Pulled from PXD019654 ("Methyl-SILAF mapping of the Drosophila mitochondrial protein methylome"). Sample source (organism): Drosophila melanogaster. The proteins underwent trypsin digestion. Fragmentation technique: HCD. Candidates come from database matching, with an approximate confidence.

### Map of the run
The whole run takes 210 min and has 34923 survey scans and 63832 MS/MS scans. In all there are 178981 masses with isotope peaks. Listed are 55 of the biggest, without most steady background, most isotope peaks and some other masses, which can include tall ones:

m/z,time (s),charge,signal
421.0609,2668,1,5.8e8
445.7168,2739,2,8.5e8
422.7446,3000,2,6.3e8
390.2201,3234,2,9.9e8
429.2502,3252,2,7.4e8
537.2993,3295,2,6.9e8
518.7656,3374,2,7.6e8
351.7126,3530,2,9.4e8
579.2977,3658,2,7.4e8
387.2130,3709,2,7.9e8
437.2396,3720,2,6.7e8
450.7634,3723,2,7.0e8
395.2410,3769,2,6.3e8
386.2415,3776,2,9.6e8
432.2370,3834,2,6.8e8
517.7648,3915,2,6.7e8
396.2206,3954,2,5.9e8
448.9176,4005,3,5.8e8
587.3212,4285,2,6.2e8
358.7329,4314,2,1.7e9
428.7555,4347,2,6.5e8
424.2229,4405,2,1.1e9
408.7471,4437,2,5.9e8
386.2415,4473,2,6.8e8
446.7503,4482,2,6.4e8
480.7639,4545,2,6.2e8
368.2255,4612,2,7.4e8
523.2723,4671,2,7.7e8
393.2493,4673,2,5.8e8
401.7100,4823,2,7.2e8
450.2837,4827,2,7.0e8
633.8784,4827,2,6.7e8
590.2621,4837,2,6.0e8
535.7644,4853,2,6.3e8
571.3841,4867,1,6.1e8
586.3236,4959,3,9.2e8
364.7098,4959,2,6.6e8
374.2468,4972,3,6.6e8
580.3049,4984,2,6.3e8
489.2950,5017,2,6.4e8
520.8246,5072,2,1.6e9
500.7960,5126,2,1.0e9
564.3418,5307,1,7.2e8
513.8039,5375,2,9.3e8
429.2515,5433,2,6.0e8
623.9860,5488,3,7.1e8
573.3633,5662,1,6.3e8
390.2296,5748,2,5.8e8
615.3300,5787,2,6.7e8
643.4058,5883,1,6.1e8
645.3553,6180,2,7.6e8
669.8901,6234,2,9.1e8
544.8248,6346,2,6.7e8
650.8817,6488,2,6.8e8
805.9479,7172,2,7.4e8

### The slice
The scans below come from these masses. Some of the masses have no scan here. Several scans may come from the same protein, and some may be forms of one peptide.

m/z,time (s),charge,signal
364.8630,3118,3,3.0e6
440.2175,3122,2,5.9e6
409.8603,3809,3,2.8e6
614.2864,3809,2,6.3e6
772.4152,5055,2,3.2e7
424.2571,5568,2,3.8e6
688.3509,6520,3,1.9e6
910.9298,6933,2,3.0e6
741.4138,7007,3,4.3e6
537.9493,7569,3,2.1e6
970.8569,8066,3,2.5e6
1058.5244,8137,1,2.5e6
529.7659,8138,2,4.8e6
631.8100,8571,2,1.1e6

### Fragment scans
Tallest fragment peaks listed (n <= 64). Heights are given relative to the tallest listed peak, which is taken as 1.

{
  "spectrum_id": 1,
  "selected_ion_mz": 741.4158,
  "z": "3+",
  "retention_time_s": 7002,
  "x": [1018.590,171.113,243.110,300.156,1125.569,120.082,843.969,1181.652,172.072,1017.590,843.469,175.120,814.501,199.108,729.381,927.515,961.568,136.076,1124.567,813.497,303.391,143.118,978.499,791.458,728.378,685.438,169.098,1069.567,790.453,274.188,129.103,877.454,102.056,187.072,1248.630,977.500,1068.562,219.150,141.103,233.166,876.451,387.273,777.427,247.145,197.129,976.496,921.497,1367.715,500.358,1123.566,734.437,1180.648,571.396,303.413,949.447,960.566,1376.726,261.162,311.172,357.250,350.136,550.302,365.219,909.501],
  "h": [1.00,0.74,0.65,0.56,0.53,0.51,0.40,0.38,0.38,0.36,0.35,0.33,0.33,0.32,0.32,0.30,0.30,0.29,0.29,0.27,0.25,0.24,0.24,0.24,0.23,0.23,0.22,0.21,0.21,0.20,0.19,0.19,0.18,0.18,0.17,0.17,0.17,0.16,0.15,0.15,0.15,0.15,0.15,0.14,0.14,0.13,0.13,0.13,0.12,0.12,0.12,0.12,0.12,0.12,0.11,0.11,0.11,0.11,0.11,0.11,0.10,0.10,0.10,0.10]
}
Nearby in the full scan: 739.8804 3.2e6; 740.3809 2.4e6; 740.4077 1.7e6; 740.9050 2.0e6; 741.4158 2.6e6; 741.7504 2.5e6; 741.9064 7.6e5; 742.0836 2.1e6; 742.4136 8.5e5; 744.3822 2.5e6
Identified fragments:
* 175.12 = y_1 +R
* 274.19 = y_2 +V
* 550.30 = y_4 +EF
* 777.43 = y_6 +NL
* 1248.63 = y_10
* 1376.73 = y_11 +K
* 843.47 = y_14++ +PVI
* 927.52 = y_16++ +PA
* 171.11 = b_2 +VA
* 143.12 = a_2
* 365.22 = internal PAPV
* 102.06 = Imm-E
* 120.08 = Imm-F
* 843.97 = y_14++ M+1
Assignment: VAPTPAPVIKDNELNLEFVR (90%)
Source protein: rRNA methyltransferase 3, mitochondrial (CG14100, Q9VW14)
Another precursor seems to contribute: LGEYGFQNALIVR (2+, m/z 740.40): b_3 300.16, y_3 387.27, y_4 500.36, y_5 571.40, y_6 685.44, y_7 813.50, y_8 960.57, y_9 1017.59, y_10 1180.65

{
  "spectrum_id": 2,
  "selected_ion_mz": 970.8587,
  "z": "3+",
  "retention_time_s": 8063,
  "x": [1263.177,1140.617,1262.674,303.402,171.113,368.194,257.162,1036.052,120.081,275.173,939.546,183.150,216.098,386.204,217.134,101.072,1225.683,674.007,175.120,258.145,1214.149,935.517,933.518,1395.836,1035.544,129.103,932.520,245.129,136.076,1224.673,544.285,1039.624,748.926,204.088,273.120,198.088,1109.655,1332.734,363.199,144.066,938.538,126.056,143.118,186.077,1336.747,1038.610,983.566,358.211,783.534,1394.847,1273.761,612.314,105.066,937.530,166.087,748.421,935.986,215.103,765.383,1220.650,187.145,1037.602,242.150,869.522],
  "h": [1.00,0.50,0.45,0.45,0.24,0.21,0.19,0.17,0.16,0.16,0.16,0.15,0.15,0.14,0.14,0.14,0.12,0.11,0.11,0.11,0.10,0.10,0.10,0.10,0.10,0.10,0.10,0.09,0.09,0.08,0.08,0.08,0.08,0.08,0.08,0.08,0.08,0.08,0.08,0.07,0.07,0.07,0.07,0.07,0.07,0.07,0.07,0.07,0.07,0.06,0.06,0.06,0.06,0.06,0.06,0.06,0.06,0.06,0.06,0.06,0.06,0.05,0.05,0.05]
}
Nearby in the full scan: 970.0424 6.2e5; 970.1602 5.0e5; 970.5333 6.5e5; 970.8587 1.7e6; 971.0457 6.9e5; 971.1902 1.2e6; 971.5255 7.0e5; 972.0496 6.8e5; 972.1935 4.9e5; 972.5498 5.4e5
Identified fragments:
* 175.12 = y_1 +R
* 983.57 = y_9
* 748.42 = y_13++
* 1035.54 = y_18++
* 1140.62 = y_20++ +PI
* 1214.15 = y_21++ +F
* 1262.67 = y_22++ +P
* 171.11 = b_2 +LG
* 258.15 = b_3 +S
* 386.20 = b_4 +Q
* 368.19 = b_4-H2O
* 612.31 = b_6-H2O
* 143.12 = a_2
* 358.21 = a_4
* 273.12 = internal GSQ
* 101.07 = Imm-Q
* 120.08 = Imm-F
* 748.93 = y_13++ M+1
* 1036.05 = y_18++ M+1
* 1263.18 = y_22++ M+1
Assignment: LGSQPFPITVVC(+57.02)DNIREPNNLGSIIR at M+1 (90%)
Source protein: rRNA methyltransferase 3, mitochondrial (CG14100, Q9VW14)

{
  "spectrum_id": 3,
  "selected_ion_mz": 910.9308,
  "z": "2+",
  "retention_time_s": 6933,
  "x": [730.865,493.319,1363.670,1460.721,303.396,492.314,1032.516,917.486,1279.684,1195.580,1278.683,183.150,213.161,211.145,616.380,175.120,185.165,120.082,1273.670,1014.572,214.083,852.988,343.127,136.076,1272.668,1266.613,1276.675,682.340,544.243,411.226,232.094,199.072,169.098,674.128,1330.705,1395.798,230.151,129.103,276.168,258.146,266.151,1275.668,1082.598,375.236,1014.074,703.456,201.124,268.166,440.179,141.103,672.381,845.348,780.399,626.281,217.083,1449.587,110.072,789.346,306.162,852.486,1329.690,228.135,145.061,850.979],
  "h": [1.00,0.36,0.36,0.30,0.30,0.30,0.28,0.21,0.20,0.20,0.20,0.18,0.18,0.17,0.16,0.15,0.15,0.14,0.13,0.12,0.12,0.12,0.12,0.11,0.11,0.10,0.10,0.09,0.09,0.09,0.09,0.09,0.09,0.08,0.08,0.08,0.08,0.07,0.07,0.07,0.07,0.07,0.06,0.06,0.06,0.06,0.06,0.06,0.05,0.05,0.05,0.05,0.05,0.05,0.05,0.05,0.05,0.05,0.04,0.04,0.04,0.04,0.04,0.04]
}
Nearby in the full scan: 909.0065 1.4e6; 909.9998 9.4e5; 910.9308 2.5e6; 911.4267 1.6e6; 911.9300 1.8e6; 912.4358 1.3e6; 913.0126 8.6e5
Identified fragments:
* 175.12 = y_1 +R
* 276.17 = y_2 +T
* 375.24 = y_3 +V
* 616.38 = y_5 +QL
* 917.49 = y_7 +WD
* 1032.52 = y_8 +D
* 1195.58 = y_9 +Y
* 1266.61 = y_10 +A
* 1363.67 = y_11 +P
* 682.34 = y_11++
* 1460.72 = y_12 +P
* 730.87 = y_12++
* 145.06 = b_2 +SG
* 232.09 = b_3 +S
* 626.28 = b_7
* 789.35 = b_8 +Y
* 214.08 = b_3-H2O
* 343.13 = b_4-H2O
* 440.18 = b_5-H2O
* 141.10 = internal PA-CO
* 169.10 = internal PA
* 185.17 = internal LV-CO
* 199.07 = internal SE-H2O
* 201.12 = internal VT
* 213.16 = internal LV
* 217.08 = internal SE
* 266.15 = internal PPA
* 544.24 = internal PPAYD
* 136.08 = Imm-Y
Assignment: SGSEPPAYDWDQLVTR (99%)
Source protein: SD17025p (Dmel\CG7632, Q9VP50)

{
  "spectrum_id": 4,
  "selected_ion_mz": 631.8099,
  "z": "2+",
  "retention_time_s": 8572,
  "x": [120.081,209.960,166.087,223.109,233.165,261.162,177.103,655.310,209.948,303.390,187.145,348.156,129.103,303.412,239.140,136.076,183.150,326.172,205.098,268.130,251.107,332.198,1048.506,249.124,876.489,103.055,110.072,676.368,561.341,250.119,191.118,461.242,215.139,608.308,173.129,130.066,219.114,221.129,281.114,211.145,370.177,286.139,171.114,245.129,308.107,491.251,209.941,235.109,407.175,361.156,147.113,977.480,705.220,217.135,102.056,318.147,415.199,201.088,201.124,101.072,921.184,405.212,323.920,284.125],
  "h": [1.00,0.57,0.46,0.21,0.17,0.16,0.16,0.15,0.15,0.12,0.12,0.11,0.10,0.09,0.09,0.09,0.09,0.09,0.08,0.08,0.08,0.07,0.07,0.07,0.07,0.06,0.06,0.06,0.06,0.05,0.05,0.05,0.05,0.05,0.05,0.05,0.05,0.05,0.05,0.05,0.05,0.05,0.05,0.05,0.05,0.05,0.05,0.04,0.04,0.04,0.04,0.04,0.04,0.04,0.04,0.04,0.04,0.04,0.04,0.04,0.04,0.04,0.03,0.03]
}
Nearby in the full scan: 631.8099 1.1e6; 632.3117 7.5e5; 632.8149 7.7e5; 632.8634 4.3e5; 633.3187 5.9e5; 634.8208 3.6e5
Identified fragments:
* 166.09 = y_1 +F
* 223.11 = y_2 +G
* 370.18 = y_3 +F
* 655.31 = y_6 +PST
* 261.16 = b_2 +LF
* 332.20 = b_3 +A
* 461.24 = b_4 +E
* 608.31 = b_5 +F
* 205.10 = y_2-H2O
* 233.17 = a_2
* 268.13 = internal PST-H2O
* 286.14 = internal PST
* 348.16 = internal FAE
* 102.06 = Imm-E
* 120.08 = Imm-F
Assignment: LFAEFPSTFGF (99%)
Source protein: Guanylate kinase (oya, Q9VTB3)

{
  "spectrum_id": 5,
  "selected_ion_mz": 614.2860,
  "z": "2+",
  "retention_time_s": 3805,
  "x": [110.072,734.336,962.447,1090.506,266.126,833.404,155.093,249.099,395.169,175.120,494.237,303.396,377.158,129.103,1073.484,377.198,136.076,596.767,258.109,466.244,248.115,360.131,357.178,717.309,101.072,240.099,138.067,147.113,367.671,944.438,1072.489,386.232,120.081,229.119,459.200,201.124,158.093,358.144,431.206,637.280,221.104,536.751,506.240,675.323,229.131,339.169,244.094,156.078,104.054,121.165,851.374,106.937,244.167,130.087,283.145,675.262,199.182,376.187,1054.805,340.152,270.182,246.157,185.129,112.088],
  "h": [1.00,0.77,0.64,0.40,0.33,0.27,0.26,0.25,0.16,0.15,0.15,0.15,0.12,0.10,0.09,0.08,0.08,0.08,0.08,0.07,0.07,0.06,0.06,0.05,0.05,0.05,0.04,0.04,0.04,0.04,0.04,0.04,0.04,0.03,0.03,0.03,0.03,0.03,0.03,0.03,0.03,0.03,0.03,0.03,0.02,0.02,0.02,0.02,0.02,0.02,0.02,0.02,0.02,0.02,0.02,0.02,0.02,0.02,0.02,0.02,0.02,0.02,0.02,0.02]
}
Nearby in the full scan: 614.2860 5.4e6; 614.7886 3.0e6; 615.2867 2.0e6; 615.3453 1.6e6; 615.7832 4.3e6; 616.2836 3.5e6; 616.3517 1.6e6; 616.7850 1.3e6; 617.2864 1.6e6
Identified fragments:
* 175.12 = y_1 +R
* 246.16 = y_2 +A
* 377.20 = y_3 +M
* 506.24 = y_4 +E
* 637.28 = y_5 +M
* 734.34 = y_6 +P
* 367.67 = y_6++
* 833.40 = y_7 +V
* 962.45 = y_8 +E
* 1090.51 = y_9 +Q
* 266.13 = b_2 +HQ
* 395.17 = b_3 +E
* 494.24 = b_4 +V
* 851.37 = b_7 +PME
* 158.09 = y_1-NH3
* 229.13 = y_2-NH3
* 717.31 = y_6-NH3
* 944.44 = y_8-H2O
* 1072.49 = y_9-H2O
* 1073.48 = y_9-NH3
* 536.75 = y_9-H2O++
* 248.12 = b_2-H2O
* 249.10 = b_2-NH3
* 377.16 = b_3-H2O
* 466.24 = a_4
* 201.12 = internal EV-CO
* 229.12 = internal EV
* 240.10 = internal QE-H2O
* 258.11 = internal QE
* 339.17 = internal QEV-H2O
* 357.18 = internal QEV
* 358.14 = internal PME
* 101.07 = Imm-Q
* 104.05 = Imm-M
* 110.07 = Imm-H
* 112.09 = Imm-R-NH3
Assignment: HQEVPMEMAR (99%)
Source protein: SD17025p (Dmel\CG7632, Q9VP50)

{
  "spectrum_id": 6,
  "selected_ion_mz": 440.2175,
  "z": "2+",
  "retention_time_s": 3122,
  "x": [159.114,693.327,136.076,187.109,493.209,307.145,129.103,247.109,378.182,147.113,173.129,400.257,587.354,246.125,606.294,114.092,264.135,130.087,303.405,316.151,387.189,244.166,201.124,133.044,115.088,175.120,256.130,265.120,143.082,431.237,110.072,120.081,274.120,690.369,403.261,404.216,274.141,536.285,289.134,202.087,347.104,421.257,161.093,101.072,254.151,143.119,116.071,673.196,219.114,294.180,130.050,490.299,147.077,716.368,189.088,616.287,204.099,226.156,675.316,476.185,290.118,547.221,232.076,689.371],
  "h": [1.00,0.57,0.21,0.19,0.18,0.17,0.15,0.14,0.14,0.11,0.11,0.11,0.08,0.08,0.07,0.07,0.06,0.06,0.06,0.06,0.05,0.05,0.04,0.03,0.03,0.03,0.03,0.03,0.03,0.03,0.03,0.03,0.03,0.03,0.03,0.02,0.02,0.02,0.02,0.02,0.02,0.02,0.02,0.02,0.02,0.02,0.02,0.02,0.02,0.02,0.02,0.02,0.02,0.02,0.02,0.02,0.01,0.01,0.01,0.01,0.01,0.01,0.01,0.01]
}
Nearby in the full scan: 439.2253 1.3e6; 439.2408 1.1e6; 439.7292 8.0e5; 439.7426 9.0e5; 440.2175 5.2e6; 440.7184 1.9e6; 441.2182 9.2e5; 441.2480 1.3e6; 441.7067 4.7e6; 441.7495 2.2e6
Identified fragments:
* 147.11 = y_1 +K
* 307.15 = y_2 +C(+57.02)
* 378.18 = y_3 +A
* 493.21 = y_4 +D
* 247.11 = y_4++
* 606.29 = y_5 +I
* 693.33 = y_6 +S
* 187.11 = b_2 +SV
* 274.14 = b_3 +S
* 129.10 = y_1-H2O
* 130.09 = y_1-NH3
* 289.13 = y_2-H2O
* 290.12 = y_2-NH3
* 476.19 = y_4-NH3
* 675.32 = y_6-H2O
* 256.13 = b_3-H2O
* 159.11 = a_2
* 173.13 = internal SI-CO
* 201.12 = internal SI
* 232.08 = internal AC(+57.02)
* 316.15 = internal SID
* 347.10 = internal DAC(+57.02)
* 387.19 = internal SIDA
* 133.04 = Imm-C(cam)
Assignment: SVSIDAC(+57.02)K (99%)
Source protein: SD17025p (Dmel\CG7632, Q9VP50)

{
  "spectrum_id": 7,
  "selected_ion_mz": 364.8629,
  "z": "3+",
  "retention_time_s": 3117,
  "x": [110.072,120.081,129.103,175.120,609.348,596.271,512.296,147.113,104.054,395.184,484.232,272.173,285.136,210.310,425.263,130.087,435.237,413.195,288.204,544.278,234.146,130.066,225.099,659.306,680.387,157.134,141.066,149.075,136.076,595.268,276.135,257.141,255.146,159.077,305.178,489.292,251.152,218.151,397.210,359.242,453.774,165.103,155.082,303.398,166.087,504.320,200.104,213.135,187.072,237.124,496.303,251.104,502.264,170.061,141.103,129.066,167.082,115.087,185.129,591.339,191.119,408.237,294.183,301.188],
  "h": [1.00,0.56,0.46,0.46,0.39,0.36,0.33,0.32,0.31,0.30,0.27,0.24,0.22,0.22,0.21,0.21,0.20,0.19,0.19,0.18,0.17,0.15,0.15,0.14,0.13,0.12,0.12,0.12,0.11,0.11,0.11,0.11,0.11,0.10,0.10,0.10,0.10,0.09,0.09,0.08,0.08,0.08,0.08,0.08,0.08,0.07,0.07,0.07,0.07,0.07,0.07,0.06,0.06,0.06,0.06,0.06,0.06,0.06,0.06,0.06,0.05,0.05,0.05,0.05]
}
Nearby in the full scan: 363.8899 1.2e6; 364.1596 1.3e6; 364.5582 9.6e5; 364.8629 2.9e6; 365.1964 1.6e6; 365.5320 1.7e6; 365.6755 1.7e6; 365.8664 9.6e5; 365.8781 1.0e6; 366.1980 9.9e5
Identified fragments:
* 175.12 = y_1 +R
* 288.20 = y_2 +I
* 425.26 = y_3 +H
* 213.14 = y_3++
* 512.30 = y_4 +S
* 609.35 = y_5 +P
* 305.18 = y_5++
* 680.39 = y_6 +A
* 285.14 = b_2 +HF
* 413.20 = b_3 +Q
* 484.23 = b_4 +A
* 408.24 = y_3-NH3
* 591.34 = y_5-H2O
* 395.18 = b_3-H2O
* 257.14 = a_2
* 200.10 = internal QA
* 225.10 = internal SH
* 251.15 = internal HI
* 276.14 = internal FQ
* 435.24 = internal PSHI
* 110.07 = Imm-H
* 120.08 = Imm-F
Assignment: HFQAPSHIR (99%)
Source protein: GEO07453p1 (RpL26, Q9VVU2)

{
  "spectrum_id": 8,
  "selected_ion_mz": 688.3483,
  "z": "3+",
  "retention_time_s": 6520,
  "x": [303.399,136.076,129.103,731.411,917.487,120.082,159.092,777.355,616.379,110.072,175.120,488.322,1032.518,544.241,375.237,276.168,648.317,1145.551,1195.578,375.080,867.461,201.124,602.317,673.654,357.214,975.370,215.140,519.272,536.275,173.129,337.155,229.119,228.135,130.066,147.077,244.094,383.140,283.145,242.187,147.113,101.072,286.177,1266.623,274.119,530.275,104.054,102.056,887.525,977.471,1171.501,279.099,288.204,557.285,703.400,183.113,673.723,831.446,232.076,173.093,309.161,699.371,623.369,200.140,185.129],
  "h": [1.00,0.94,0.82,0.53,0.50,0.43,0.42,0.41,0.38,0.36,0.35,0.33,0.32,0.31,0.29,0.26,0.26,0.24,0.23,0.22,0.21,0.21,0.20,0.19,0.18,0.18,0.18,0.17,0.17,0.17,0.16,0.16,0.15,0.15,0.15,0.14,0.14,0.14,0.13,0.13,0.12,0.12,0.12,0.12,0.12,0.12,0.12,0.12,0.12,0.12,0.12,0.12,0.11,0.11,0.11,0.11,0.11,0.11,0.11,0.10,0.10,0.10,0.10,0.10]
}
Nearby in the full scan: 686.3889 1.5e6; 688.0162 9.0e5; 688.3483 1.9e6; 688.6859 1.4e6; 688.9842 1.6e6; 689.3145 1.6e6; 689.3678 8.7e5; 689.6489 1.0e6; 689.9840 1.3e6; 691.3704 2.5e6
Identified fragments:
* 175.12 = y_1 +R
* 276.17 = y_2 +T
* 375.24 = y_3 +V
* 488.32 = y_4 +L
* 616.38 = y_5 +Q
* 731.41 = y_6 +D
* 917.49 = y_7 +W
* 1032.52 = y_8 +D
* 1195.58 = y_9 +Y
* 1266.62 = y_10 +A
* 242.19 = b_2 +LK
* 602.32 = b_6
* 699.37 = b_7 +P
* 867.46 = b_9 +PA
* 1145.55 = b_11 +YD
* 228.14 = b_5-H2O++
* 544.24 = internal PPAYD
* 101.07 = Imm-Q
* 102.06 = Imm-E
* 136.08 = Imm-Y
* 159.09 = Imm-W
Assignment: LKSGSEPPAYDWDQLVTR at M+1 (99%)
Source protein: SD17025p (Dmel\CG7632, Q9VP50)

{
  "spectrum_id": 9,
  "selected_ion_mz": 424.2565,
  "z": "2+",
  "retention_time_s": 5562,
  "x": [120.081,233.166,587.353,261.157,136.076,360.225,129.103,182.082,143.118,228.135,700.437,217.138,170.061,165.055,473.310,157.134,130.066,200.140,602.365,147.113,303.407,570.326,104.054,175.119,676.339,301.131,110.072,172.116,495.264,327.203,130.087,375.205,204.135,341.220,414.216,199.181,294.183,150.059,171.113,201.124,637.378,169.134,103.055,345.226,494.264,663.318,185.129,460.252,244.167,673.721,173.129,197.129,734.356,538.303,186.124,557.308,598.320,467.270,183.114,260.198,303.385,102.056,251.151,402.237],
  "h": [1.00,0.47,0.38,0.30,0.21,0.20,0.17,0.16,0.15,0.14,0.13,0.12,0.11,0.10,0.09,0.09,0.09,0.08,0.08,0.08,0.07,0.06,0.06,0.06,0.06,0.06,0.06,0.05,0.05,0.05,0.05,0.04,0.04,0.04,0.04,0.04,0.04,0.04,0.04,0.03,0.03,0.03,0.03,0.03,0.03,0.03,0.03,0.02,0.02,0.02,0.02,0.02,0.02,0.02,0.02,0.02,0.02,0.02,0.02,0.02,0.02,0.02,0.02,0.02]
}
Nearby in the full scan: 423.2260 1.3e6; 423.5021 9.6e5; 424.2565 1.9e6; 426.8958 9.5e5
Identified fragments:
* 147.11 = y_1 +K
* 204.14 = y_2 +G
* 360.23 = y_4 +VG
* 473.31 = y_5 +L
* 294.18 = y_6++ +N
* 700.44 = y_7 +L
* 261.16 = b_2 +FL
* 375.21 = b_3 +N
* 587.35 = b_5 +LV
* 129.10 = y_1-H2O
* 130.09 = y_1-NH3
* 186.12 = y_2-H2O
* 570.33 = b_5-NH3
* 233.17 = a_2
* 200.14 = internal LN-CO
* 228.14 = internal LN
* 327.20 = internal NLV
* 341.22 = internal LNL
* 120.08 = Imm-F
Assignment: FLNLVGGK (99%)
Source protein: rRNA methyltransferase 3, mitochondrial (CG14100, Q9VW14)

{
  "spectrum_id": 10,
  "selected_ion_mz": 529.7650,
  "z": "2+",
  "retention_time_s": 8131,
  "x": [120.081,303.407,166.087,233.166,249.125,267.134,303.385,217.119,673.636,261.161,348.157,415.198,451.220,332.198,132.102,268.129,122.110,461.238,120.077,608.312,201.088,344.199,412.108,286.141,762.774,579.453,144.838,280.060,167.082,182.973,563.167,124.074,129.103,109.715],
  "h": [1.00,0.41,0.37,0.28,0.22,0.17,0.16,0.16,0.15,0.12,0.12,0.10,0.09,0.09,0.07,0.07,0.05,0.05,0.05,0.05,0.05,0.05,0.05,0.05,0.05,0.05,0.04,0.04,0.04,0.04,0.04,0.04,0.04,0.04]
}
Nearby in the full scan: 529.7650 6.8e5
Relative to scan 4, this peptide measures about 204.09 Da lighter. Recurring here: that scan's b_2, b_3, b_4, b_5 and y_1. Shifted by that mass: scan 4's y_6 to 451.22 (y_4 here).
Identified fragments:
* 166.09 = y_1 +F
* 267.13 = y_2 +T
* 451.22 = y_4 +PS
* 261.16 = b_2 +LF
* 332.20 = b_3 +A
* 461.24 = b_4 +E
* 608.31 = b_5 +F
* 249.13 = y_2-H2O
* 233.17 = a_2
* 201.09 = internal AE
* 268.13 = internal PST-H2O
* 286.14 = internal PST
* 348.16 = internal FAE
* 120.08 = Imm-F
Assignment: LFAEFPSTF (99%)
Source protein: Guanylate kinase (oya, Q9VTB3)

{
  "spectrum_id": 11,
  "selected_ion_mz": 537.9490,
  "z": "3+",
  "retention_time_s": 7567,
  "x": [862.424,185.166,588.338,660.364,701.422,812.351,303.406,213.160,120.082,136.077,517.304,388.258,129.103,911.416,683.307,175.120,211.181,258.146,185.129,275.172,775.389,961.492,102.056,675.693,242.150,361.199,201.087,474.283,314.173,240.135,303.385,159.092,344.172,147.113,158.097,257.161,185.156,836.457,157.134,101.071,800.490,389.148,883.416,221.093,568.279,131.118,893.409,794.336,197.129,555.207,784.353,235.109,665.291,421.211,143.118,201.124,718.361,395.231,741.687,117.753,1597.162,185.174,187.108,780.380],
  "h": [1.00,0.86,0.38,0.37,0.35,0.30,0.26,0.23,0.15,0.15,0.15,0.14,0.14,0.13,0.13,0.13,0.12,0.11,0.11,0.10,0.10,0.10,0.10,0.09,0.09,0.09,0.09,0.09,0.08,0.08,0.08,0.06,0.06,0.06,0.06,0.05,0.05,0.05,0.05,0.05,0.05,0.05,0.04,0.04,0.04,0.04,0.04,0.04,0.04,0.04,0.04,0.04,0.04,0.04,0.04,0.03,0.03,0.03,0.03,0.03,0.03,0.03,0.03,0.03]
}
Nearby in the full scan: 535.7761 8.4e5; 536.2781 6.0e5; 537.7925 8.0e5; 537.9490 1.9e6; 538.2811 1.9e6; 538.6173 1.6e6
Identified fragments:
* 147.11 = y_1 +K
* 275.17 = y_2 +Q
* 388.26 = y_3 +L
* 517.30 = y_4 +E
* 588.34 = y_5 +A
* 701.42 = y_6 +L
* 800.49 = y_7 +V
* 258.15 = b_2 +KE
* 421.21 = b_3 +Y
* 568.28 = b_4 +F
* 683.31 = b_5 +D
* 812.35 = b_6 +E
* 911.42 = b_7 +V
* 129.10 = y_1-H2O
* 257.16 = y_2-H2O
* 240.14 = b_2-H2O
* 665.29 = b_5-H2O
* 794.34 = b_6-H2O
* 893.41 = b_7-H2O
* 784.35 = a_6
* 314.17 = internal LAE
* 555.21 = internal EYFD
* 101.07 = Imm-Q
* 102.06 = Imm-E
* 120.08 = Imm-F
* 136.08 = Imm-Y
Assignment: KEYFDEVLAELQK (99%)
Source protein: SD17025p (Dmel\CG7632, Q9VP50)

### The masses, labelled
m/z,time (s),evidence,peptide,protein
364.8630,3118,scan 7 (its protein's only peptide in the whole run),HFQAPSHIR,RpL26 (rests on one peptide)
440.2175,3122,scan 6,SVSIDAC(+57.02)K,SD17025p (Q9VP50)
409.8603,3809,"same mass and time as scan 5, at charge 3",HQEVPMEMAR,SD17025p (Q9VP50)
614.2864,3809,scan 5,HQEVPMEMAR,SD17025p (Q9VP50)
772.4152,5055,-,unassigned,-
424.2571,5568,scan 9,FLNLVGGK,CG14100
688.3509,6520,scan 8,LKSGSEPPAYDWDQLVTR at M+1,SD17025p (Q9VP50)
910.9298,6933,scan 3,SGSEPPAYDWDQLVTR,SD17025p (Q9VP50)
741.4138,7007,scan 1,VAPTPAPVIKDNELNLEFVR,CG14100
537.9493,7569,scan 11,KEYFDEVLAELQK,SD17025p (Q9VP50)
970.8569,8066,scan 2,LGSQPFPITVVC(+57.02)DNIREPNNLGSIIR at M+1,CG14100
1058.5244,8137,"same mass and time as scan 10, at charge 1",LFAEFPSTF,oya
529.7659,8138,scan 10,LFAEFPSTF,oya
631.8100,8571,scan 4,LFAEFPSTFGF,oya

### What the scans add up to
- Scans 1, 2 and 9: 3 peptides of rRNA methyltransferase 3, mitochondrial (CG14100, Q9VW14). These scans cover residues 94-113, 229-254 and 360-367 of its 407 residues.
- Scans 3, 5, 6, 8 and 11: 5 peptides of SD17025p (Dmel\CG7632, Q9VP50). These scans cover residues 186-203, 211-218, 252-261 and 281-293 of its 330 residues.
- Scans 4 and 10: 2 peptides of Guanylate kinase (oya, Q9VTB3). These scans cover residues 55-65 of its 233 residues.